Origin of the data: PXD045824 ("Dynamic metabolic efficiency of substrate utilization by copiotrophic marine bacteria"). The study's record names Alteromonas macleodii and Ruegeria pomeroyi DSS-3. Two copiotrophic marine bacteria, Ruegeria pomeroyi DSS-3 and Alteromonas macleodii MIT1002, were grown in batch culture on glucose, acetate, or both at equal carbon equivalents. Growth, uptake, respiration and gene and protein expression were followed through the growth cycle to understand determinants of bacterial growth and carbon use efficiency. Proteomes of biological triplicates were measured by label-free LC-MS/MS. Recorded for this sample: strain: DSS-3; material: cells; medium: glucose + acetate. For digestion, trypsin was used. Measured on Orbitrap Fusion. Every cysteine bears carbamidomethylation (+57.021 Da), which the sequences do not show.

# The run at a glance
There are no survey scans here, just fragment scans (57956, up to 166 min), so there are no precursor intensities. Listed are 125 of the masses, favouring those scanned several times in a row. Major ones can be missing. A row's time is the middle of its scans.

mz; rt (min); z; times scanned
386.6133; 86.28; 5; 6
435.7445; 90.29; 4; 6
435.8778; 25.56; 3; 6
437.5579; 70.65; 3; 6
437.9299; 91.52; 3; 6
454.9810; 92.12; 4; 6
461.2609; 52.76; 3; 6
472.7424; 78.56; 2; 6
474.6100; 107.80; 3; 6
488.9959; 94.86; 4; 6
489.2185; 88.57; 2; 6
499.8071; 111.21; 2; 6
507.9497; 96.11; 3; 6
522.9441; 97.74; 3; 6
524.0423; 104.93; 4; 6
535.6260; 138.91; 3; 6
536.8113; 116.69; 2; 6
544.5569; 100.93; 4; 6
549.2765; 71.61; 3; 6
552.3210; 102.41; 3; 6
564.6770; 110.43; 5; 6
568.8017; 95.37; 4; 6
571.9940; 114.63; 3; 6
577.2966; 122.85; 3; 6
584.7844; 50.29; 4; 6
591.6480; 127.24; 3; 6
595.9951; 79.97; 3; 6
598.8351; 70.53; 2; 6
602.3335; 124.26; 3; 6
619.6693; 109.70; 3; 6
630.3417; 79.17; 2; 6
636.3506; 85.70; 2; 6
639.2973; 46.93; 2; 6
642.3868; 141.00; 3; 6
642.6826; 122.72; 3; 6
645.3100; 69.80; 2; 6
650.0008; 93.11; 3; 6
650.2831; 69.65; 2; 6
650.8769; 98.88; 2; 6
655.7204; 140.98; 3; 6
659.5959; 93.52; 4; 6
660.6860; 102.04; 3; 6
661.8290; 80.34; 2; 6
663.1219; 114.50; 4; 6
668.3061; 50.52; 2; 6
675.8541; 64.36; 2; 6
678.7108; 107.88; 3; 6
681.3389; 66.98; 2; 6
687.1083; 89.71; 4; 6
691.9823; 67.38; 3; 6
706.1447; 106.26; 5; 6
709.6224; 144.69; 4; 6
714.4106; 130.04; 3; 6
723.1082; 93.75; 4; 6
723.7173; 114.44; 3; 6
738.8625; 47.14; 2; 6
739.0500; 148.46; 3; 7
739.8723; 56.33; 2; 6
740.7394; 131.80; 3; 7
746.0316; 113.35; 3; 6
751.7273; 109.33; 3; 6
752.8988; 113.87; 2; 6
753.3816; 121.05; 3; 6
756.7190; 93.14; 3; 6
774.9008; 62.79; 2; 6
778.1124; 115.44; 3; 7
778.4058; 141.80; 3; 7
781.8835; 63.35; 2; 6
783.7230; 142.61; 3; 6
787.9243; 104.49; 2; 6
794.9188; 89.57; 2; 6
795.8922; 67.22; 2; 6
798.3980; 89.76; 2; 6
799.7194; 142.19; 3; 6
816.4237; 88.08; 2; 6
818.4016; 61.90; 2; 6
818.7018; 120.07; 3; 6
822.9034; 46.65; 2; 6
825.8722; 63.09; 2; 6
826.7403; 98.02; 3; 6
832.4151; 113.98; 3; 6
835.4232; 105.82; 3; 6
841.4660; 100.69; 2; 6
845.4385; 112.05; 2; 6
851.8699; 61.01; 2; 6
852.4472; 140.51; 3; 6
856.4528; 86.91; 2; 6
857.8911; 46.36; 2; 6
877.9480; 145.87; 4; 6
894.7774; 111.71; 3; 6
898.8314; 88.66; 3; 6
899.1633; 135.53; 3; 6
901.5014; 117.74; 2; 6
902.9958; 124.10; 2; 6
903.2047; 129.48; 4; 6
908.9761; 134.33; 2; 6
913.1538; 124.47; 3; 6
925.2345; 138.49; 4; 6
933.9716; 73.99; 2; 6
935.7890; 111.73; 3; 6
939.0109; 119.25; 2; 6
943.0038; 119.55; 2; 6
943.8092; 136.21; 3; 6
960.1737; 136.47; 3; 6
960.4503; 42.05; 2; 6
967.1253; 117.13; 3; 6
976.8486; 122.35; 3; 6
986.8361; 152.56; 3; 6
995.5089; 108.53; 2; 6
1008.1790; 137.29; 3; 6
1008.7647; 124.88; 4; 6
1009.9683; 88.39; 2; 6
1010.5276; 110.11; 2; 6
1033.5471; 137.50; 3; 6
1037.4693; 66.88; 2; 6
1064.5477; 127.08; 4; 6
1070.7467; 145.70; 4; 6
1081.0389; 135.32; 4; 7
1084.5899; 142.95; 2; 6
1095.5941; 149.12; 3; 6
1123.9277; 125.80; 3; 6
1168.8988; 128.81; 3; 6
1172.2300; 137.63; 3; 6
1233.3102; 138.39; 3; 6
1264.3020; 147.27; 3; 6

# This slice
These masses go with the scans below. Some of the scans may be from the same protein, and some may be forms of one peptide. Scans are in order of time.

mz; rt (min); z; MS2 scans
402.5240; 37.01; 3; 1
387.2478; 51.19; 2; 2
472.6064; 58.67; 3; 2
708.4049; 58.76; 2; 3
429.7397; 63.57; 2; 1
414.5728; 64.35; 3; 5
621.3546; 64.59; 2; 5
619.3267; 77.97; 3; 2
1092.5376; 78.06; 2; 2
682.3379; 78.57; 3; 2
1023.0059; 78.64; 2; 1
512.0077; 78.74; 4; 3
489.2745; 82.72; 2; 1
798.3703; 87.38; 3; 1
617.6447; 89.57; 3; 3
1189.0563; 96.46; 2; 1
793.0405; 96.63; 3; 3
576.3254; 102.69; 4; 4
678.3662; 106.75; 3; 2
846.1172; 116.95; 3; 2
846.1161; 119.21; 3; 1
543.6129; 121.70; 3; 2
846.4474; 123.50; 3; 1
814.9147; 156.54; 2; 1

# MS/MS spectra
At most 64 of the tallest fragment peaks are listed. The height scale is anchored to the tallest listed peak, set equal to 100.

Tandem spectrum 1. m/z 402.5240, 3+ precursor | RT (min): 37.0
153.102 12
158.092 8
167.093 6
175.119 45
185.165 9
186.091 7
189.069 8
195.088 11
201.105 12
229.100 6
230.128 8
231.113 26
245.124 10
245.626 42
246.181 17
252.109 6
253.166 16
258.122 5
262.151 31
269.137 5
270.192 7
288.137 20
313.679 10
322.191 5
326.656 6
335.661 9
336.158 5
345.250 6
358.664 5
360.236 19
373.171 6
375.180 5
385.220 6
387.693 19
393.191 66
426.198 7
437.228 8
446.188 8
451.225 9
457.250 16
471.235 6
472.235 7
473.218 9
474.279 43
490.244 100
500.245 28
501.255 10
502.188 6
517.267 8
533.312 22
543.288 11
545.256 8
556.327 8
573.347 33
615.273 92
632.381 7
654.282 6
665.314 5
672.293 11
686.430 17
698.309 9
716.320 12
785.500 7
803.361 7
Potential peptides:
1. LRDDDTPMSR 99%
Labelled peaks:
y1-NH3: 158.092
y1: 175.119
internal PM-CO: 201.105
internal PM: 229.100
y2-NH3: 245.124
y4 2+: 245.626
b2-NH3: 253.166
y2: 262.151
b2: 270.192
b6 2+: 358.664
y3-H2O: 375.180
b3: 385.220
y3: 393.191
y4-H2O: 472.235
y4-NH3: 473.218
y4: 490.244
b4: 500.245
internal RDDD: 502.188
b5: 615.273
b6-H2O: 698.309
b6: 716.320
Likely co-fragmented peptide: KEDKAVGMVVK/3 at m/z 401.90, with y2 246.181, y3 345.250, b3 373.171, y5 533.312, y6 632.381

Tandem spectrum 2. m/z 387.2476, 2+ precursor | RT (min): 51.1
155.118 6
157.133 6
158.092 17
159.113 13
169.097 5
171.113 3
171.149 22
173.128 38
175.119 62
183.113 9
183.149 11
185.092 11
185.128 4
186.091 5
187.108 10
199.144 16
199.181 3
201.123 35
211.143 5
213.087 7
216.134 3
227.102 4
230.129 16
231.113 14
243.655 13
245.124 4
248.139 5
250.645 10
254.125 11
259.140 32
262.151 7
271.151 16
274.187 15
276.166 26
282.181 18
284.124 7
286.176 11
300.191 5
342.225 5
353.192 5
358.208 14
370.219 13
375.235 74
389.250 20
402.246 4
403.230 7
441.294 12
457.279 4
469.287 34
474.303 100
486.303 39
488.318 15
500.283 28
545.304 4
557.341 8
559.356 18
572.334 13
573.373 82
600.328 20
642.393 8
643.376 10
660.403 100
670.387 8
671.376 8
Potential peptides:
1. LSVVVTR 99%
Labelled peaks:
y1-NH3: 158.092
internal SV-CO: 159.113
internal SV-H2O: 169.097
internal VV-CO: 171.149
a2: 173.128
y1: 175.119
b2-H2O: 183.113
internal SV: 187.108
internal VV: 199.144
b2: 201.123
y2-NH3: 259.140
y2: 276.166
b3-H2O: 282.181
internal SVV: 286.176
b3: 300.191
y3-NH3: 358.208
y3: 375.235
y4-NH3: 457.279
y4: 474.303
y5: 573.373
y6-H2O: 642.393
y6-NH3: 643.376
y6: 660.403

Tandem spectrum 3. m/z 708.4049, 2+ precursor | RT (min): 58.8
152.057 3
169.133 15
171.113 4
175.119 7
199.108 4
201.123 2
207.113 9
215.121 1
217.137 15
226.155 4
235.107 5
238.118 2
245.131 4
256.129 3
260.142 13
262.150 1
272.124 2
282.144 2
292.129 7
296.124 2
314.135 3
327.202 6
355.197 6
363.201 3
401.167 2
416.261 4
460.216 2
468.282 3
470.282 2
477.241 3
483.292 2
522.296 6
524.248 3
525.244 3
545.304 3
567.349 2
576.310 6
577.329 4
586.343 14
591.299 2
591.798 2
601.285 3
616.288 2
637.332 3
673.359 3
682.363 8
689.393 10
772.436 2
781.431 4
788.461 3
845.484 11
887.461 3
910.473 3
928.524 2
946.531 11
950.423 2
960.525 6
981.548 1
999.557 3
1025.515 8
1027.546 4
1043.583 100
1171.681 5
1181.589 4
Potential peptides:
1. LMKPTGVIVNTSR 99%
Labelled peaks:
internal PT-CO: 171.113
y1: 175.119
internal PT: 199.108
a2: 217.137
internal KP: 226.155
internal PTG-H2O: 238.118
b2: 245.131
internal PTG: 256.129
internal MK: 260.142
y2: 262.150
internal KPT: 327.202
internal PTGV: 355.197
y3: 363.201
y4-NH3: 460.216
internal PTGVI: 468.282
b4: 470.282
y4: 477.241
y10 2+: 522.296
internal PTGVIV: 567.349
y5: 576.310
y11 2+: 586.343
y6: 689.393
y7: 788.461
y8: 845.484
y9-H2O: 928.524
y9: 946.531
y10: 1043.583
y11: 1171.681

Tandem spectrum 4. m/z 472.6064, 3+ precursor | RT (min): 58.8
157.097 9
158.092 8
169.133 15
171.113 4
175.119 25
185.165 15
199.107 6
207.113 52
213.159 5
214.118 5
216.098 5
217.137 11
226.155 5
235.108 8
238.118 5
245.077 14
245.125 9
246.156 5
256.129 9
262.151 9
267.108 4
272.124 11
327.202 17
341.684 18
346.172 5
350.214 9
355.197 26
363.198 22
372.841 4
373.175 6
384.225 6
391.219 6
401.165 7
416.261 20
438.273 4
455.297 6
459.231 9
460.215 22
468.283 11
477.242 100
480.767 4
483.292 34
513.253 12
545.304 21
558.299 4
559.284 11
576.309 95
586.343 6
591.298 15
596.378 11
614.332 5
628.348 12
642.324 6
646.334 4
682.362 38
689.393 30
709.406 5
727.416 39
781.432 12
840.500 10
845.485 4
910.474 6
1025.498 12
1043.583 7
The same neutral mass as scan 3, at another charge and at about the same time. Recurring here: that scan's y2, y3, y4, y5, y6, y8, y10 and y11 2+.
Potential peptides:
1. LMKPTGVIVNTSR 99%
Labelled peaks:
internal GV: 157.097
y1-NH3: 158.092
internal PT-CO: 171.113
y1: 175.119
internal VI-CO: 185.165
internal PT: 199.107
internal VI: 213.159
internal VN: 214.118
internal NT: 216.098
a2: 217.137
internal KP: 226.155
internal PTG-H2O: 238.118
y2-NH3: 245.125
internal PTG: 256.129
y2: 262.151
internal KPT: 327.202
y3-NH3: 346.172
internal PTGV: 355.197
y3: 363.198
internal KPTG: 384.225
y4-H2O: 459.231
y4-NH3: 460.215
internal PTGVI: 468.283
y4: 477.242
y5-H2O: 558.299
y5-NH3: 559.284
y5: 576.309
y11 2+: 586.343
b6: 628.348
y6: 689.393
b7-H2O: 709.406
b7: 727.416
b8: 840.500
y8: 845.485
y10: 1043.583
Likely co-fragmented peptide: AYGVDEVHEGIAR/3 at m/z 472.57, with b2 235.108, y2 246.156, y4 416.261, y5 545.304, y6 682.362, y7 781.432, y8 910.474, y9 1025.498

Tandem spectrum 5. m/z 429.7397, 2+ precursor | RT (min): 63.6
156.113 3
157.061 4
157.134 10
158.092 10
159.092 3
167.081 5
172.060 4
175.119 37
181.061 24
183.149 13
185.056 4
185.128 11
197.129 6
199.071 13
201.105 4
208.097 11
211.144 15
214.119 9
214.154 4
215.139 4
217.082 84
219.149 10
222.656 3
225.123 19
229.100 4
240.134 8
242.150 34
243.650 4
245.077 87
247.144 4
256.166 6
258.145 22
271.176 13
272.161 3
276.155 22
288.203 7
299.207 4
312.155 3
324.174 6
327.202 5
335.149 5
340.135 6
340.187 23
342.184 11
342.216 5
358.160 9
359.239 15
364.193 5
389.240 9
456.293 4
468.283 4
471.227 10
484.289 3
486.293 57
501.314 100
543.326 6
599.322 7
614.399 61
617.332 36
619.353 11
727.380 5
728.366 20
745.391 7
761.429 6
Potential peptides:
1. LQMPLEK 90%
Labelled peaks:
a2: 214.154
b2-NH3: 225.123
b2: 242.150
y4 2+: 243.650
y2-H2O: 258.145
y2: 276.155
internal PLE: 340.187
internal MPL: 342.184
y6-H2O 2+: 364.193
y3: 389.240
y4-H2O: 468.283
internal MPLE: 471.227
y4: 486.293
y5-H2O: 599.322
y5: 617.332
y6-H2O: 727.380
y6-NH3: 728.366
y6: 745.391
Likely co-fragmented peptide: DELAAALR/2 at m/z 429.74, with y1 175.119, b2 245.077, y2 288.203, b3 358.160, y3 359.239, y5 501.314, y6 614.399

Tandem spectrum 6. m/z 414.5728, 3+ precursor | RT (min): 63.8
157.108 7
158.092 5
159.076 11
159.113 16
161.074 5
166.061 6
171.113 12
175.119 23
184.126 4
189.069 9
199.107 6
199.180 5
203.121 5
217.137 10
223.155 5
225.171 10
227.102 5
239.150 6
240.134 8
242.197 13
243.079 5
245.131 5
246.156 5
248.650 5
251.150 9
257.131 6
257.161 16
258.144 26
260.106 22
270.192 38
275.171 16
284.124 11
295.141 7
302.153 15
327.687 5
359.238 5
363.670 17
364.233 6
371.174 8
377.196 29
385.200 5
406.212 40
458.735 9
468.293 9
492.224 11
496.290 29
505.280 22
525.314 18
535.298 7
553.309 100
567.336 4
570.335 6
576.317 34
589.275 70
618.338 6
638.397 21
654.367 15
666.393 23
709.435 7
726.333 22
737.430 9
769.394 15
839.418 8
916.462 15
Potential peptides:
1. RIPEGLAVMQK 99%
Labelled peaks:
internal GL: 171.113
b3-H2O 2+: 175.119
b3 2+: 184.126
internal PE-CO: 199.107
internal PE: 227.102
b4-NH3 2+: 240.134
a2: 242.197
b4 2+: 248.650
y2-H2O: 257.161
y2-NH3: 258.144
internal MQ: 260.106
b2: 270.192
y2: 275.171
internal PEG: 284.124
internal AVM: 302.153
y3: 406.212
a4: 468.293
b4: 496.290
y4: 505.280
a5: 525.314
b5-H2O: 535.298
b5: 553.309
y5: 576.317
a6: 638.397
b6: 666.393
a7: 709.435
b7: 737.430

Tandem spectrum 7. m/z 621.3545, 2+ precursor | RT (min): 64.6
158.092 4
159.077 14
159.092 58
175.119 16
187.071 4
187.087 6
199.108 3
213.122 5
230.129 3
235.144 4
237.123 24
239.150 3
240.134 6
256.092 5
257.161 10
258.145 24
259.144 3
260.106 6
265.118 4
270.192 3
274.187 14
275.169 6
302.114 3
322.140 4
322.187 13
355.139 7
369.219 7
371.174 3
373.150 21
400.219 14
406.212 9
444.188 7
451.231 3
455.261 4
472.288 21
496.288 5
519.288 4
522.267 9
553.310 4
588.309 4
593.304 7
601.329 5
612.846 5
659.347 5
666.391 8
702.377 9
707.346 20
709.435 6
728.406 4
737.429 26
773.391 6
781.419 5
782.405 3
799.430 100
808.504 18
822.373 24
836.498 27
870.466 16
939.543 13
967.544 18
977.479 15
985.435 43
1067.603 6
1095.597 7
The same neutral mass as scan 6, at another charge. The peaks in common include that scan's b2, b4, b5, b6, b7, y2 and y3.
Potential peptides:
1. RIPEGLAVMQK 99%
Labelled peaks:
y2-H2O: 257.161
y2-NH3: 258.145
b2: 270.192
y2: 275.169
b7 2+: 369.219
y3: 406.212
b4: 496.288
b5: 553.310
precursor-NH3 2+: 612.846
b6: 666.391
a7: 709.435
b7: 737.429
a8: 808.504
b8: 836.498
a9: 939.543
b9: 967.544
a10: 1067.603
b10: 1095.597

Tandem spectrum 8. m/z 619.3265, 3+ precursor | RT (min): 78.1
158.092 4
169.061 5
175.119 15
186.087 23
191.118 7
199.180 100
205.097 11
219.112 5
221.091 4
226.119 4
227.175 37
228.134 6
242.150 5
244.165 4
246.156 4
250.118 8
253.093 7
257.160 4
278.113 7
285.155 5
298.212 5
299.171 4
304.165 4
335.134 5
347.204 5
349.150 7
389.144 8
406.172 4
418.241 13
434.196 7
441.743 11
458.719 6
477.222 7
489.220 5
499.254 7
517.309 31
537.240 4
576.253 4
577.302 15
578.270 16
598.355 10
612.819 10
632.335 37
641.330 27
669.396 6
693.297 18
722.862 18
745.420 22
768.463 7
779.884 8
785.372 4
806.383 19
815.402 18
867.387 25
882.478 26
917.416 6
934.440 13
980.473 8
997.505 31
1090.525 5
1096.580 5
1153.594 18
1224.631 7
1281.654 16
Potential peptides:
1. LIANYGAGVDHIDVATAR 99%
Labelled peaks:
y1-NH3: 158.092
y1: 175.119
internal AN: 186.087
a2: 199.180
internal YG: 221.091
b2: 227.175
internal AGV: 228.134
y2: 246.156
internal NY-CO: 250.118
internal DH: 253.093
internal NY: 278.113
internal GAGV: 285.155
b3: 298.212
internal IAN: 299.171
internal NYG: 335.134
y3: 347.204
internal ANY: 349.150
internal ANYG: 406.172
y4: 418.241
y8 2+: 441.743
y9 2+: 499.254
y5: 517.309
y11 2+: 577.302
b12 2+: 612.819
b6: 632.335
y13 2+: 641.330
y14 2+: 722.862
y7: 745.420
y15 2+: 779.884
y16 2+: 815.402
y8: 882.478
y9-NH3: 980.473
y9: 997.505
y10: 1096.580
y11: 1153.594
b12: 1224.631
y13: 1281.654

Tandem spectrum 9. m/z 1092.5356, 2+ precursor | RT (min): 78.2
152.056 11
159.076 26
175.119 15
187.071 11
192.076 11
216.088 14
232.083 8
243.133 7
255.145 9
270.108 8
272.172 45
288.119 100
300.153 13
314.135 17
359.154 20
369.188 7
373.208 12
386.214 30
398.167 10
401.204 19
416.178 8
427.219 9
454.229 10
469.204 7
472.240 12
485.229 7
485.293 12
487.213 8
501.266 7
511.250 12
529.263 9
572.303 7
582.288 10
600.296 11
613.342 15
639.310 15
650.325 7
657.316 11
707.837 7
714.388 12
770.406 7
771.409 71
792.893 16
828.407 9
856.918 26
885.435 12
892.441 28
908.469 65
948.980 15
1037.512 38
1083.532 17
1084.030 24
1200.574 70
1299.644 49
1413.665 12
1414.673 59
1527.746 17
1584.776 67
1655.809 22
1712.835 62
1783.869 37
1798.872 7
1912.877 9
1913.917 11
Potential peptides:
1. TGEIAGAGLDVYEHGTQVNPR 99%
Labelled peaks:
b2: 159.076
y1: 175.119
internal GE: 187.071
internal EI: 243.133
y2-NH3: 255.145
b3-H2O: 270.108
y2: 272.172
b3: 288.119
internal GEI: 300.153
y3-NH3: 369.188
a4: 373.208
y3: 386.214
b4: 401.204
b5-H2O: 454.229
b5: 472.240
a6: 501.266
b6-H2O: 511.250
b6: 529.263
a7: 572.303
b7-H2O: 582.288
b7: 600.296
y5: 613.342
b8-H2O: 639.310
y11 2+: 650.325
b8: 657.316
y12 2+: 707.837
y6: 714.388
b9: 770.406
y7: 771.409
y14 2+: 792.893
y15 2+: 828.407
y16 2+: 856.918
b10: 885.435
y17 2+: 892.441
y8: 908.469
y18 2+: 948.980
y9: 1037.512
precursor-H2O 2+: 1083.532
precursor-NH3 2+: 1084.030
y10: 1200.574
y11: 1299.644
b14: 1413.665
y12: 1414.673
y13: 1527.746
y14: 1584.776
y15: 1655.809
y16: 1712.835
y17: 1783.869
b18: 1798.872

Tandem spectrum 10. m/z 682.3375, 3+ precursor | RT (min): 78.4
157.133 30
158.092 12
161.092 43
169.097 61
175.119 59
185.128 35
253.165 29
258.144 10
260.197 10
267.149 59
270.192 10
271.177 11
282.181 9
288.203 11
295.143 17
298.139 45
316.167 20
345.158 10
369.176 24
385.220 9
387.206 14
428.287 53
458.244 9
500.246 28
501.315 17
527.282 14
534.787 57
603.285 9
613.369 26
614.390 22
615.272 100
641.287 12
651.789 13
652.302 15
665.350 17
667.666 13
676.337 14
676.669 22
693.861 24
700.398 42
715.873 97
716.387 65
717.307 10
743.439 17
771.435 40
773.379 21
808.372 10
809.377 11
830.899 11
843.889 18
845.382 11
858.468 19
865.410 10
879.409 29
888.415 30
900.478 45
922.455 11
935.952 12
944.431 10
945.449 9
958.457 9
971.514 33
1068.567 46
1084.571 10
Relative to scan 1, this peptide measures about 839.44 Da heavier. The peaks in common include scan 1's b2, b3, b4, b5 and y1. Moved by the same mass, divided by the ion's charge: scan 1's y4 2+ to 665.350 (y12 2+ here).
Potential peptides:
1. LRDDDTPMSRDELAAALR 99%
Labelled peaks:
internal LA-CO: 157.133
y1-NH3: 158.092
y1: 175.119
internal LA: 185.128
b2-NH3: 253.165
b2: 270.192
y2-NH3: 271.177
y2: 288.203
b3: 385.220
b4: 500.246
y5: 501.315
b5: 615.272
b11 2+: 651.789
y12 2+: 665.350
precursor-H2O 3+: 676.337
precursor-NH3 3+: 676.669
y13 2+: 715.873
y7: 743.439
b14 2+: 808.372
y15 2+: 830.899
b15 2+: 843.889
y8: 858.468
b16 2+: 879.409
y16 2+: 888.415
b17 2+: 935.952
y10-NH3: 1084.571
Likely co-fragmented peptide: FFPAEASGGAPALK/2 at m/z 681.86, with y2 260.197, b2 295.143, y4 428.287, y7 613.369, y8 700.398, y9 771.435, y10 900.478, y11 971.514, y12 1068.567

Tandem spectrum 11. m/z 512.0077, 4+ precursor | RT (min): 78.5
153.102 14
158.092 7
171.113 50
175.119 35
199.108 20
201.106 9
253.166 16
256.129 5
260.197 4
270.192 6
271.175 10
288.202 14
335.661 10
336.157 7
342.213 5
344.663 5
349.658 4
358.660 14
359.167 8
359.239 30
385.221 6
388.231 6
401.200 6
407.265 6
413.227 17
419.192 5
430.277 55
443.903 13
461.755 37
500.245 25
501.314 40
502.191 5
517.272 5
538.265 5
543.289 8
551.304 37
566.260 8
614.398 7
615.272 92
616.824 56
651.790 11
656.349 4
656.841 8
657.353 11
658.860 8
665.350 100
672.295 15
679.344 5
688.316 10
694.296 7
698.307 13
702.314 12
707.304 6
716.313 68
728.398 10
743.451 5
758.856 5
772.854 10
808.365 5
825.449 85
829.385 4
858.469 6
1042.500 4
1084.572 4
The same neutral mass as scan 10, at another charge and at about the same time. Recurring here: that scan's b5, b11 2+, b14 2+, y1, y2, y5, y8 and y12 2+.
Potential peptides:
1. LRDDDTPMSRDELAAALR 99%
Labelled peaks:
y1-NH3: 158.092
internal TP-CO: 171.113
y1: 175.119
internal TP: 199.108
b2-NH3: 253.166
b2: 270.192
y2-NH3: 271.175
y2: 288.202
y3-NH3: 342.213
b6-H2O 2+: 349.658
b6 2+: 358.660
internal SRD: 359.167
y3: 359.239
b3: 385.221
y4: 430.277
y12 3+: 443.903
b4: 500.245
y5: 501.314
internal RDDD: 502.191
y10 2+: 551.304
y6: 614.398
b5: 615.272
y11 2+: 616.824
b11 2+: 651.790
y12-H2O 2+: 656.349
y12-NH3 2+: 656.841
y12 2+: 665.350
b6-H2O: 698.307
b12-H2O 2+: 707.304
b13 2+: 772.854
b14 2+: 808.365
y8: 858.469
y10-NH3: 1084.572

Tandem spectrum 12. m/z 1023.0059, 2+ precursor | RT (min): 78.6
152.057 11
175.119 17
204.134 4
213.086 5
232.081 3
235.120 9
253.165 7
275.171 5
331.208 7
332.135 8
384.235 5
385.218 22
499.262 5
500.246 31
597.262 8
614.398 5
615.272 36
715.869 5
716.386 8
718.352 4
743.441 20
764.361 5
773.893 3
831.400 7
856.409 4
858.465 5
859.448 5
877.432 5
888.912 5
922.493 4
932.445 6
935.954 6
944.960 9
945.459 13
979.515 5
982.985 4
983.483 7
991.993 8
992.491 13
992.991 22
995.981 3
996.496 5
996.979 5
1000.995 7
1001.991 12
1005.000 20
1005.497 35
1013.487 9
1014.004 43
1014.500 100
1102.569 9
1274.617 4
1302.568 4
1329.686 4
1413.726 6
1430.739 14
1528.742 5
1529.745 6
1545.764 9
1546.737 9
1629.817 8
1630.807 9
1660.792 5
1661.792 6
Same neutral mass as scan 11, at another charge and at about the same time. Recurring here: that scan's b3, b4, b5, y1, y6 and y8.
Potential peptides:
1. LRDDDTPMSRDELAAALR 90%
Labelled peaks:
y1: 175.119
b2-NH3: 253.165
b3: 385.218
b4: 500.246
b5-H2O: 597.262
y6: 614.398
b5: 615.272
y13 2+: 715.869
y7: 743.441
y8: 858.465
b17 2+: 935.954
precursor-H2O 2+: 1014.004
precursor-NH3 2+: 1014.500
b11: 1302.568
y12: 1329.686
y13-NH3: 1413.726
y13: 1430.739
y14-NH3: 1528.742
y14-NH3 13C: 1529.745
y14: 1545.764
y15: 1660.792
y15 13C: 1661.792

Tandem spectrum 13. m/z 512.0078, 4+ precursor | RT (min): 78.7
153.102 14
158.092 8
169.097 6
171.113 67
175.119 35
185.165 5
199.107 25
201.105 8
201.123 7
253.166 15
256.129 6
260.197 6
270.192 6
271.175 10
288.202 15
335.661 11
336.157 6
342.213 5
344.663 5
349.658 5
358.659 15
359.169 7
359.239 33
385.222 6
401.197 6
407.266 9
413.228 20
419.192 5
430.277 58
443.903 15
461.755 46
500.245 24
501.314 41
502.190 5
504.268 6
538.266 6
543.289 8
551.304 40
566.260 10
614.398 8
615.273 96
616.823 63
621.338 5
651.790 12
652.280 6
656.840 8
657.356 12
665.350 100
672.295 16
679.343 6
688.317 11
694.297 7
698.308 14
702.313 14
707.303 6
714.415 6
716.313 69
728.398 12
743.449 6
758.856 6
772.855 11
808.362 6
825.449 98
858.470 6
The same precursor as scan 11 and at about the same time. The peaks in common include that scan's y4, y5, y6, y8, y10 2+, y11 2+, y12 2+ and y12 3+.
Potential peptides:
1. LRDDDTPMSRDELAAALR 99%
Labelled peaks:
y1-NH3: 158.092
y1: 175.119
b2-NH3: 253.166
b2: 270.192
y2-NH3: 271.175
y2: 288.202
y3-NH3: 342.213
b6-H2O 2+: 349.658
b6 2+: 358.659
internal SRD: 359.169
y3: 359.239
b3: 385.222
y4: 430.277
y12 3+: 443.903
b4: 500.245
y5: 501.314
internal RDDD: 502.190
y10 2+: 551.304
y6: 614.398
b5: 615.273
y11 2+: 616.823
b11 2+: 651.790
y12-NH3 2+: 656.840
y12 2+: 665.350
b6-H2O: 698.308
b12-H2O 2+: 707.303
b6: 716.313
b13 2+: 772.855
y8: 858.470
Likely co-fragmented peptide: TPPASYFLK/2 at m/z 512.28, with b2 199.107, y2 260.197, y3 407.266, y5 657.356, y6 728.398, y7 825.449

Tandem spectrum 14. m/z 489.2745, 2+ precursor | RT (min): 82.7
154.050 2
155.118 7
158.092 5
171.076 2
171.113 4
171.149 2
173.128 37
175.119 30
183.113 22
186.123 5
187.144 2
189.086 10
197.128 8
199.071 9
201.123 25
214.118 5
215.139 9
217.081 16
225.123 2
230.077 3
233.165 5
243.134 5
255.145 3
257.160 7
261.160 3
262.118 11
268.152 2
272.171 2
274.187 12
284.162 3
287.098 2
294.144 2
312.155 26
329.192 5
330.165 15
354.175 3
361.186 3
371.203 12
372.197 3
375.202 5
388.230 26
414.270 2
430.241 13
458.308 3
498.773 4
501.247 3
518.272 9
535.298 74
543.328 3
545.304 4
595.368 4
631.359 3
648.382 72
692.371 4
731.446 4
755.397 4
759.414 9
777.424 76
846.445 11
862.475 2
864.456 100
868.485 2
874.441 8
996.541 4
Potential peptides:
1. LSELFNVR 99%
Labelled peaks:
y1-NH3: 158.092
a2: 173.128
y1: 175.119
b2-H2O: 183.113
internal NV-CO: 186.123
internal SE-CO: 189.086
internal SE-H2O: 199.071
b2: 201.123
internal NV: 214.118
internal EL-CO: 215.139
internal SE: 217.081
internal EL-H2O: 225.123
internal LF-CO: 233.165
internal EL: 243.134
y2-NH3: 257.160
internal LF: 261.160
internal FN: 262.118
y4 2+: 268.152
y2: 274.187
b3-H2O: 312.155
b3: 330.165
internal FNV: 361.186
y3-NH3: 371.203
internal LFN: 375.202
y3: 388.230
y4-NH3: 518.272
y4: 535.298
y5-NH3: 631.359
y5: 648.382
y6-H2O: 759.414
y6: 777.424
y7-H2O: 846.445
y7: 864.456

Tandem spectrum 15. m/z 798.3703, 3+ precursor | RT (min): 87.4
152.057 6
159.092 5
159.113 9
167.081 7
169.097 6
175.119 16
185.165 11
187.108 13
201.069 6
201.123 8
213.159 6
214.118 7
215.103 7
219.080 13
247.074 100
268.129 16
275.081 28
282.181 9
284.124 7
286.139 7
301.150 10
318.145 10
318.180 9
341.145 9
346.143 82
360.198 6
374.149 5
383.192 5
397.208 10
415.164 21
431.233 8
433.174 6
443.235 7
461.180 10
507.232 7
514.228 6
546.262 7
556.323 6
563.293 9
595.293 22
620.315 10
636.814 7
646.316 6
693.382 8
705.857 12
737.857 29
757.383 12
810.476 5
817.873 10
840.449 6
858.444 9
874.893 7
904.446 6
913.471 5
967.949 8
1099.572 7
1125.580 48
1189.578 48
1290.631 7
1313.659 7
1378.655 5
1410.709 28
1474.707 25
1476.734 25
Potential peptides:
1. MDVISVNCPSTPSTFHLM(ox)NAR 99%
Labelled peaks:
internal SV-CO: 159.113
internal SV-H2O: 169.097
y1: 175.119
internal VI-CO: 185.165
internal SV: 187.108
internal IS: 201.123
internal VI: 213.159
internal VN: 214.118
internal DV: 215.103
a2: 219.080
b2: 247.074
internal PST-H2O: 268.129
internal NC: 275.081
internal PST: 286.139
internal SVN: 301.150
a3: 318.145
b3: 346.143
y3: 360.198
internal VNC: 374.149
internal PSTP: 383.192
y4-CH4SO: 443.235
internal SVNC: 461.180
y4: 507.232
b5: 546.262
y5-CH4SO: 556.323
y10-CH4SO 2+: 563.293
y10 2+: 595.293
y5: 620.315
y11-H2O 2+: 636.814
y6-CH4SO: 693.382
y13-CH4SO 2+: 705.857
y13 2+: 737.857
y6: 757.383
y14 2+: 817.873
y7-CH4SO: 840.449
y15 2+: 874.893
y7: 904.446
y17 2+: 967.949
y10-CH4SO: 1125.580
y10: 1189.578
y11: 1290.631
y12-CH4SO: 1313.659
y13-CH4SO: 1410.709
y13: 1474.707

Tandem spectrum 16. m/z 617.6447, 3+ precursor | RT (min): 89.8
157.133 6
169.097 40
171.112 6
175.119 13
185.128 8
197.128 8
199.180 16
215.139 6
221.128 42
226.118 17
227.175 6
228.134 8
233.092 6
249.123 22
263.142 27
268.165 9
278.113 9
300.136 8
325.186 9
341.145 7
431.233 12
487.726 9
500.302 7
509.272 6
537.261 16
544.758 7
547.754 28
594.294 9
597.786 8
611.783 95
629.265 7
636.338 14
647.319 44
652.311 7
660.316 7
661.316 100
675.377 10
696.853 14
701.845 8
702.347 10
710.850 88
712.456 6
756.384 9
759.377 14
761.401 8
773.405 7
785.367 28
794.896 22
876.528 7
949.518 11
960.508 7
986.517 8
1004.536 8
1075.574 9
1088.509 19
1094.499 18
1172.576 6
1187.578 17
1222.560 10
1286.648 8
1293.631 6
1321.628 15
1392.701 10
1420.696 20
Potential peptides:
1. TFADGHRPPDQVVPAML 99%
Labelled peaks:
internal PA: 169.097
internal VP: 197.128
a2: 221.128
internal QV: 228.134
b2: 249.123
y2: 263.142
internal VPA: 268.165
internal PAM: 300.136
internal PDQ: 341.145
y4: 431.233
b10 2+: 547.754
b11 2+: 611.783
b6: 629.265
internal PPDQVV: 636.338
b12-H2O 2+: 652.311
b12 2+: 661.316
b13-H2O 2+: 701.845
b13-H2O 2+ 13C: 702.347
b13 2+: 710.850
b14 2+: 759.377
b7: 785.367
b15 2+: 794.896
b10: 1094.499
b11: 1222.560
a12: 1293.631
b12: 1321.628
a13: 1392.701
b13: 1420.696

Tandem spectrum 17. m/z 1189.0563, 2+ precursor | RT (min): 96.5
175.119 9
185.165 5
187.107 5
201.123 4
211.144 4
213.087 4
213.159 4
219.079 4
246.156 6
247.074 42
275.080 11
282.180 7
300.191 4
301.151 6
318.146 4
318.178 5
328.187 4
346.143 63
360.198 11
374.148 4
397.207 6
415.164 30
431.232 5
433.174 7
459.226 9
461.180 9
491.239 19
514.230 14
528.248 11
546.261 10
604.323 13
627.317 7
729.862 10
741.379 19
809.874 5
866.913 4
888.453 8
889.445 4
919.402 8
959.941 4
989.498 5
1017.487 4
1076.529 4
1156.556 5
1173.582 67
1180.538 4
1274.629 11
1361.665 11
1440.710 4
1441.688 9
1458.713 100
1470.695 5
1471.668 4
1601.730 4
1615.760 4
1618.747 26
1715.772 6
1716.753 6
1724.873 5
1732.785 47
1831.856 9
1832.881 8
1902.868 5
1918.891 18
Compared with scan 15, this peptide measures about 15.99 Da lighter. Recurring here: scan 15's b2, b3, b5, y1 and y3. Shifted by that mass: that scan's y4 to 491.239, y5 to 604.323, y6 to 741.379, y7 to 888.453, y10 to 1173.582.
Potential peptides:
1. MDVISVNCPSTPSTFHLMNAR 99%
Labelled peaks:
y1: 175.119
internal VI-CO: 185.165
internal SV: 187.107
internal IS: 201.123
internal VI: 213.159
a2: 219.079
y2: 246.156
b2: 247.074
internal NC: 275.080
internal VIS-H2O: 282.180
internal VIS: 300.191
internal SVN: 301.151
a3: 318.146
internal DVI: 328.187
b3: 346.143
y3: 360.198
internal VNC: 374.148
a4: 431.232
b4: 459.226
internal SVNC: 461.180
y4: 491.239
b5-H2O: 528.248
b5: 546.261
y5: 604.323
b6-H2O: 627.317
y13 2+: 729.862
y6: 741.379
y14 2+: 809.874
y7: 888.453
b8: 919.402
y17 2+: 959.941
y8: 989.498
y9: 1076.529
y10-NH3: 1156.556
y10: 1173.582
precursor-NH3 2+: 1180.538
y11: 1274.629
y12: 1361.665
y13-H2O: 1440.710
y13-NH3: 1441.688
y13: 1458.713
y14-NH3: 1601.730
y14: 1618.747
y15-NH3: 1715.772
y15: 1732.785
y16: 1831.856
y17: 1918.891

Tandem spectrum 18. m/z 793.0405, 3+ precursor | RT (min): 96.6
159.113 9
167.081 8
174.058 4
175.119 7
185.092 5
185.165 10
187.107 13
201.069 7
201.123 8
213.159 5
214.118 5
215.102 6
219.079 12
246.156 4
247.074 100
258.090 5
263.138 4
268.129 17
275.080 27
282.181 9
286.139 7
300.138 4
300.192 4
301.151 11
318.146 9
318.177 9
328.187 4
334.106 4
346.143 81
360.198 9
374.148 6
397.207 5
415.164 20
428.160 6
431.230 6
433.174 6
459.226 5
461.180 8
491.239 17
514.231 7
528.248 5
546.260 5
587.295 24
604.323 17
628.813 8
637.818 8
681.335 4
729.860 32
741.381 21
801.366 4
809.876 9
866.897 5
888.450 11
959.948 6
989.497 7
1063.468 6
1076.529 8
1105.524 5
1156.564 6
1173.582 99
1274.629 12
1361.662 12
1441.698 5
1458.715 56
Same neutral mass as scan 17, at another charge and at about the same time. Shared peaks include that scan's y9, y10, y11, y12, y13, y13 2+, y14 2+ and y17 2+.
Potential peptides:
1. MDVISVNCPSTPSTFHLMNAR 99%
Labelled peaks:
internal SV-CO: 159.113
internal PS-H2O: 167.081
y1: 175.119
internal PS: 185.092
internal VI-CO: 185.165
internal SV: 187.107
internal IS: 201.123
internal VI: 213.159
internal VN: 214.118
internal DV: 215.102
a2: 219.079
y2: 246.156
b2: 247.074
internal CP: 258.090
internal PST-H2O: 268.129
internal NC: 275.080
internal VIS-H2O: 282.181
internal PST: 286.139
internal VIS: 300.192
internal SVN: 301.151
a3: 318.146
internal DVI: 328.187
b3: 346.143
y3: 360.198
internal VNC: 374.148
a4: 431.230
b4: 459.226
internal SVNC: 461.180
y4: 491.239
b5-H2O: 528.248
b5: 546.260
y10 2+: 587.295
y5: 604.323
y11-H2O 2+: 628.813
y11 2+: 637.818
y12 2+: 681.335
y13 2+: 729.860
y6: 741.381
y14-NH3 2+: 801.366
y14 2+: 809.876
y15 2+: 866.897
y7: 888.450
y17 2+: 959.948
y8: 989.497
y9: 1076.529
y10-NH3: 1156.564
y10: 1173.582
y11: 1274.629
y12: 1361.662
y13-NH3: 1441.698
y13: 1458.715

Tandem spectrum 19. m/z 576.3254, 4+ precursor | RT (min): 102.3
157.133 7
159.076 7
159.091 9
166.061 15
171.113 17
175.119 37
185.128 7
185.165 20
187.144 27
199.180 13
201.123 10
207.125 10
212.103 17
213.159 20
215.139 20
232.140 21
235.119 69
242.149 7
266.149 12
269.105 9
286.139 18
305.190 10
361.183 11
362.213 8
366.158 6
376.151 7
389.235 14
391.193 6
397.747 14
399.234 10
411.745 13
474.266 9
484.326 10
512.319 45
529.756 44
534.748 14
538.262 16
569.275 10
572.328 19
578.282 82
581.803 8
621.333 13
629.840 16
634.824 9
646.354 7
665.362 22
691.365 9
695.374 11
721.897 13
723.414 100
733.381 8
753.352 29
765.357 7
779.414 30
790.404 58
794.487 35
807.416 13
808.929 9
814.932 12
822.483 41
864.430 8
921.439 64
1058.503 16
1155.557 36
Potential peptides:
1. LRELPNVVLLPHMGSATLEGR 99%
Labelled peaks:
internal SA: 159.076
y1: 175.119
internal VL-CO: 185.165
internal TL-CO: 187.144
internal PH-CO: 207.125
internal PN: 212.103
internal VL: 213.159
internal TL: 215.139
y2: 232.140
internal PH: 235.119
internal HM: 269.105
b5 2+: 305.190
y3: 361.183
b6 2+: 362.213
internal PHM: 366.158
b3: 399.234
b7 2+: 411.745
y4: 474.266
a4: 484.326
b4: 512.319
y10 2+: 529.756
y11-H2O 2+: 569.275
y11 2+: 578.282
y12 2+: 634.824
y6: 646.354
y13 2+: 691.365
b6: 723.414
y7: 733.381
y8: 790.404
a7: 794.487
b7: 822.483
y9: 921.439
y10: 1058.503
y11: 1155.557

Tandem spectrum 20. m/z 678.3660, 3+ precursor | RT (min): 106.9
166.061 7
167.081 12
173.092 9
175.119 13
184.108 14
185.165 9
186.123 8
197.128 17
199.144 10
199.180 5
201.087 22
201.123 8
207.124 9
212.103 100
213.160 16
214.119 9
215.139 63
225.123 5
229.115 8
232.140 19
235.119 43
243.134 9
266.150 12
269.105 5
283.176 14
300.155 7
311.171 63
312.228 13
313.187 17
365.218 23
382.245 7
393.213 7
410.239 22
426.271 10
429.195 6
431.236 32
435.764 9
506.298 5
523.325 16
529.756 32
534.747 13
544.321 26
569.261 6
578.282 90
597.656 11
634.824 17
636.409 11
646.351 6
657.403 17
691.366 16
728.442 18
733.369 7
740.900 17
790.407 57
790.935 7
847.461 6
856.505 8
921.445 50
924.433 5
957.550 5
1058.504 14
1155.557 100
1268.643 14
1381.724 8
Compared with scan 19, this peptide measures about 269.20 Da lighter. The peaks in common include that scan's y8, y9, y10, y10 2+, y11, y11 2+, y12 2+ and y13 2+.
Potential peptides:
1. ELPNVVLLPHMGSATLEGR 99%
Labelled peaks:
internal AT: 173.092
y1: 175.119
internal PN-CO: 184.108
internal VL-CO: 185.165
internal NV-CO: 186.123
internal VV: 199.144
internal PH-CO: 207.124
internal PN: 212.103
internal VL: 213.160
internal NV: 214.119
a2: 215.139
b2-H2O: 225.123
y2: 232.140
internal PH: 235.119
b2: 243.134
internal HM: 269.105
internal PNV: 311.171
internal VVL: 312.228
internal NVV: 313.187
internal PNVV: 410.239
internal NVVL: 426.271
internal PNVVL: 523.325
y10 2+: 529.756
y11 2+: 578.282
y17 3+: 597.656
y12 2+: 634.824
internal PNVVLL: 636.409
y6: 646.351
y13 2+: 691.366
y14 2+: 740.900
y8: 790.407
y16 2+: 847.461
y9: 921.445
y10: 1058.504
y11: 1155.557
y12: 1268.643
y13: 1381.724
Likely co-fragmented peptide: AEVEVTDAEMTQAILGQAR/3 at m/z 678.00, with b2 201.087, b3 300.155, b4 429.195, y4 431.236, y5 544.321, y6 657.403, y7 728.442, y8 856.505, y9 957.550

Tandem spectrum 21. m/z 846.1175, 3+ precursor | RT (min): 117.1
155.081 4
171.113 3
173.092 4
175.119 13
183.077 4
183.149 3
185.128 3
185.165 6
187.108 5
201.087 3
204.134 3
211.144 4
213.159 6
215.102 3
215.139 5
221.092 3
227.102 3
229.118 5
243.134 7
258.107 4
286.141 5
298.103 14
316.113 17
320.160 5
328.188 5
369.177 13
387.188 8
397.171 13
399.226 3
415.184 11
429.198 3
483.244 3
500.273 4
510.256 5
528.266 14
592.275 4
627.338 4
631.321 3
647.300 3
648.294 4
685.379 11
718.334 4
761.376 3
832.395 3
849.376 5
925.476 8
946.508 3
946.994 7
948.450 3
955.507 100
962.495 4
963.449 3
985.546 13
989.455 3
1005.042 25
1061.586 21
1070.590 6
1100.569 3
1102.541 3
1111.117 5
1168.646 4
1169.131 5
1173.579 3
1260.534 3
Potential peptides:
1. EADVLVPTLNDRIDAGLLAQAGER 90%
Labelled peaks:
internal GL: 171.113
a2: 173.092
y1: 175.119
b2-H2O: 183.077
internal LA: 185.128
internal VL-CO: 185.165
internal DV-CO: 187.108
b2: 201.087
internal VL: 213.159
internal DV: 215.102
internal TL: 215.139
internal ID: 229.118
internal AGE: 258.107
internal ADV: 286.141
b3-H2O: 298.103
b3: 316.113
internal DVL: 328.188
a4: 387.188
b4-H2O: 397.171
internal ADVL: 399.226
b4: 415.184
a5: 500.273
b5-H2O: 510.256
b5: 528.266
b6: 627.338
y6: 631.321
y13 2+: 685.379
y18-H2O 2+: 946.508
y18-NH3 2+: 946.994
y18 2+: 955.507
y10: 985.546
y19 2+: 1005.042
y20 2+: 1061.586
y11: 1100.569
y21 2+: 1111.117
y22 2+: 1168.646
Likely co-fragmented peptide: GYVVAAGSANGPLALDQVMADADAAGK/3 at m/z 844.75, with y2 204.134, b2 221.092, b3 320.160, y7 647.300, y8 718.334, y9 849.376, y10 948.450

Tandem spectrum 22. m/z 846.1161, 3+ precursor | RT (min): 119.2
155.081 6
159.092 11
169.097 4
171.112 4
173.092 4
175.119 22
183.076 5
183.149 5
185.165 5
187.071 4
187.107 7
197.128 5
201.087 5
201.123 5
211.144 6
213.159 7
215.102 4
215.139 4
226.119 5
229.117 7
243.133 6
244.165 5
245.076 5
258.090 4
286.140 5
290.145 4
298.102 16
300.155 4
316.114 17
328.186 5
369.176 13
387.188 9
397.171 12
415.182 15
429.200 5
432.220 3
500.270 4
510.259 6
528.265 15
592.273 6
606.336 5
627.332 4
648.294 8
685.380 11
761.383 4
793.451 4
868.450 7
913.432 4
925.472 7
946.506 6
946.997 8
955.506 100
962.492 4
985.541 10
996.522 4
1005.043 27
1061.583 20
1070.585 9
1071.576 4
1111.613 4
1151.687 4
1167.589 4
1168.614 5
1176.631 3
The same precursor as scan 21, but 2 min later. The peaks in common include that scan's b5, b6, y1, y10, y13 2+, y18 2+, y19 2+ and y20 2+.
Potential peptides:
1. EADVLVPTLNDRIDAGLLAQAGER 90%
Labelled peaks:
internal GL: 171.112
a2: 173.092
y1: 175.119
b2-H2O: 183.076
internal VL-CO: 185.165
internal AD: 187.071
internal DV-CO: 187.107
internal VP: 197.128
b2: 201.087
internal ID-CO: 201.123
internal VL: 213.159
internal DV: 215.102
internal TL: 215.139
internal ID: 229.117
internal ADV: 286.140
b3-H2O: 298.102
internal IDA: 300.155
b3: 316.114
internal DVL: 328.186
a4: 387.188
b4-H2O: 397.171
b4: 415.182
y4: 432.220
a5: 500.270
b5-H2O: 510.259
b5: 528.265
b6: 627.332
y13 2+: 685.380
y18-H2O 2+: 946.506
y18-NH3 2+: 946.997
y18 2+: 955.506
y10: 985.541
y19-NH3 2+: 996.522
y19 2+: 1005.043
y20 2+: 1061.583
b11: 1167.589

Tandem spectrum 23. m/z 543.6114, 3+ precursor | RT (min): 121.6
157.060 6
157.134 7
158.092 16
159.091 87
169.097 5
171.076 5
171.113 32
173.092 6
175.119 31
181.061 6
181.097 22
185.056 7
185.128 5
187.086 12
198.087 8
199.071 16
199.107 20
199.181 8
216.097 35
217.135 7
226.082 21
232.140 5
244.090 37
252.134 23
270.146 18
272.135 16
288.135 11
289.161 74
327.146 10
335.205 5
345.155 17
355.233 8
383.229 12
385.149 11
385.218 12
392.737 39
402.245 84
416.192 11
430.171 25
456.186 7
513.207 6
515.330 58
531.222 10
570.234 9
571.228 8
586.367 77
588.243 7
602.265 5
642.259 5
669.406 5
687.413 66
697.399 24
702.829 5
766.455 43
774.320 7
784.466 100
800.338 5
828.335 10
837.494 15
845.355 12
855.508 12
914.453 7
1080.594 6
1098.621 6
Potential peptides:
1. NEWTGWAPTALLGGR 99%
Labelled peaks:
internal AL-CO: 157.134
y1-NH3: 158.092
W immonium: 159.091
internal AP: 169.097
internal LG: 171.113
internal TA: 173.092
y1: 175.119
internal PT-H2O: 181.097
internal AL: 185.128
internal PT: 199.107
a2: 216.097
b2-H2O: 226.082
y2: 232.140
b2: 244.090
internal APT-H2O: 252.134
internal APT: 270.146
y3-NH3: 272.135
internal WT: 288.135
y3: 289.161
internal WTG-H2O: 327.146
y7-H2O 2+: 335.205
internal WTG: 345.155
internal ALLG: 355.233
internal PTAL: 383.229
y4-NH3: 385.218
y8 2+: 392.737
y4: 402.245
internal TGWA: 416.192
b3: 430.171
b4-H2O: 513.207
y5: 515.330
b4: 531.222
b5-H2O: 570.234
y6: 586.367
b5: 588.243
y7-H2O: 669.406
y7: 687.413
y8-H2O: 766.455
b6: 774.320
y8: 784.466
b7-NH3: 828.335
y9-H2O: 837.494
b7: 845.355
y9: 855.508
y11-H2O: 1080.594

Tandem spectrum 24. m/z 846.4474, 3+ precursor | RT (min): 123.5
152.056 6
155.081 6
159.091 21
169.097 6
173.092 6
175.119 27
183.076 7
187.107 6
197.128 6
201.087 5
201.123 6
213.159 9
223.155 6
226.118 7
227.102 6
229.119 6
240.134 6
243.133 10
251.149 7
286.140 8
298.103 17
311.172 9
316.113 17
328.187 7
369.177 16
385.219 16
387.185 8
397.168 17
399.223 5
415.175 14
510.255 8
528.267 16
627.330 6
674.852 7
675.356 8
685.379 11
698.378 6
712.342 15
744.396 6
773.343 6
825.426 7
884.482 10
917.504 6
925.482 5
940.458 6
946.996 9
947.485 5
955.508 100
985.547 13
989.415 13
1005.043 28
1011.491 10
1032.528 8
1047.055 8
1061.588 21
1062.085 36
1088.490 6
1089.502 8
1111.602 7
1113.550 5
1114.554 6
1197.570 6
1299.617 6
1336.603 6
Potential peptides:
1. EADVLVPTLNDRIDAGLLAQAGER at M+1 90%
Labelled peaks:
a2: 173.092
y1: 175.119
b2-H2O: 183.076
internal VP: 197.128
b2: 201.087
internal ID-CO: 201.123
internal VL: 213.159
internal ID: 229.119
internal ADV: 286.140
b3-H2O: 298.103
b3: 316.113
internal DVL: 328.187
internal DRI: 385.219
a4: 387.185
b4-H2O: 397.168
internal ADVL: 399.223
b4: 415.175
b5-H2O: 510.255
b5: 528.267
b6: 627.330
y13 2+: 685.379
y7: 744.396
b8: 825.426
y18-NH3 2+: 946.996
y18 2+: 955.508
y10: 985.547
y19 2+: 1005.043
y20 2+: 1061.588
y20 2+ 13C: 1062.085

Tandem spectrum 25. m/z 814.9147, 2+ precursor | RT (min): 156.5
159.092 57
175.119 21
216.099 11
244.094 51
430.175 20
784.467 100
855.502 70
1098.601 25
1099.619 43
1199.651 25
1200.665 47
The same neutral mass as scan 23, at another charge, but 35 min later. Recurring here: that scan's b2, b3, y1, y8 and y9.
Potential peptides:
1. NEWTGWAPTALLGGR 90%
Labelled peaks:
W immonium: 159.092
y1: 175.119
a2: 216.099
b2: 244.094
b3: 430.175
y8: 784.467
y9: 855.502
y11: 1098.601
y12: 1199.651

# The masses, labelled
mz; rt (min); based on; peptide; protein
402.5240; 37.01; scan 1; LRDDDTPMSR; D-isomer specific 2-hydroxyacid dehydrogenase family protein (Q5LVR8)
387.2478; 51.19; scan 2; LSVVVTR; D-isomer specific 2-hydroxyacid dehydrogenase family protein (Q5LVR8)
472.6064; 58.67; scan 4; LMKPTGVIVNTSR; D-isomer specific 2-hydroxyacid dehydrogenase family protein (Q5LVR8)
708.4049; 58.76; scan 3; LMKPTGVIVNTSR; D-isomer specific 2-hydroxyacid dehydrogenase family protein (Q5LVR8)
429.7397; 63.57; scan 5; LQMPLEK; rpoD
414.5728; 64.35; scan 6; RIPEGLAVMQK; D-isomer specific 2-hydroxyacid dehydrogenase family protein (Q5LVR8)
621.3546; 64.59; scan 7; RIPEGLAVMQK; D-isomer specific 2-hydroxyacid dehydrogenase family protein (Q5LVR8)
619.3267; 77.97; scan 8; LIANYGAGVDHIDVATAR; D-isomer specific 2-hydroxyacid dehydrogenase family protein (Q5LVR8)
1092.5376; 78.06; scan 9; TGEIAGAGLDVYEHGTQVNPR; D-isomer specific 2-hydroxyacid dehydrogenase family protein (Q5LVR8)
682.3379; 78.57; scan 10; LRDDDTPMSRDELAAALR; D-isomer specific 2-hydroxyacid dehydrogenase family protein (Q5LVR8)
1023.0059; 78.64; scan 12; LRDDDTPMSRDELAAALR; D-isomer specific 2-hydroxyacid dehydrogenase family protein (Q5LVR8)
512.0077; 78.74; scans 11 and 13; LRDDDTPMSRDELAAALR; D-isomer specific 2-hydroxyacid dehydrogenase family protein (Q5LVR8)
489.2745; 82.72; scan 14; LSELFNVR; D-isomer specific 2-hydroxyacid dehydrogenase family protein (Q5LVR8)
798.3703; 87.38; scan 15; MDVISVNCPSTPSTFHLM(ox)NAR; D-isomer specific 2-hydroxyacid dehydrogenase family protein (Q5LVR8)
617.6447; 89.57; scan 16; TFADGHRPPDQVVPAML; D-isomer specific 2-hydroxyacid dehydrogenase family protein (Q5LVR8)
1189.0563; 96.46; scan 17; MDVISVNCPSTPSTFHLMNAR; D-isomer specific 2-hydroxyacid dehydrogenase family protein (Q5LVR8)
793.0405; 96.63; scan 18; MDVISVNCPSTPSTFHLMNAR; D-isomer specific 2-hydroxyacid dehydrogenase family protein (Q5LVR8)
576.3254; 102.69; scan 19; LRELPNVVLLPHMGSATLEGR; D-isomer specific 2-hydroxyacid dehydrogenase family protein (Q5LVR8)
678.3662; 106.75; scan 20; ELPNVVLLPHMGSATLEGR; D-isomer specific 2-hydroxyacid dehydrogenase family protein (Q5LVR8)
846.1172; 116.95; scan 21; EADVLVPTLNDRIDAGLLAQAGER; D-isomer specific 2-hydroxyacid dehydrogenase family protein (Q5LVR8)
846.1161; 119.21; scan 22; EADVLVPTLNDRIDAGLLAQAGER; D-isomer specific 2-hydroxyacid dehydrogenase family protein (Q5LVR8)
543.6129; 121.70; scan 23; NEWTGWAPTALLGGR; D-isomer specific 2-hydroxyacid dehydrogenase family protein (Q5LVR8)
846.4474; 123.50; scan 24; EADVLVPTLNDRIDAGLLAQAGER at M+1; D-isomer specific 2-hydroxyacid dehydrogenase family protein (Q5LVR8)
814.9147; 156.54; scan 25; NEWTGWAPTALLGGR; D-isomer specific 2-hydroxyacid dehydrogenase family protein (Q5LVR8)

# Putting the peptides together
- Scans 1, 2, 3, 4, 6, 7, 8, 9, 10, 11, 12, 13, 14, 15, 16, 17, 18, 19, 20, 21, 22, 23, 24 and 25: 14 peptides of D-isomer specific 2-hydroxyacid dehydrogenase family protein (SPO0632, Q5LVR8). These scans cover residues 6-12, 22-71, 74-91, 122-147, 207-227, 231-243, 258-299 and 312-328 of its 328 residues.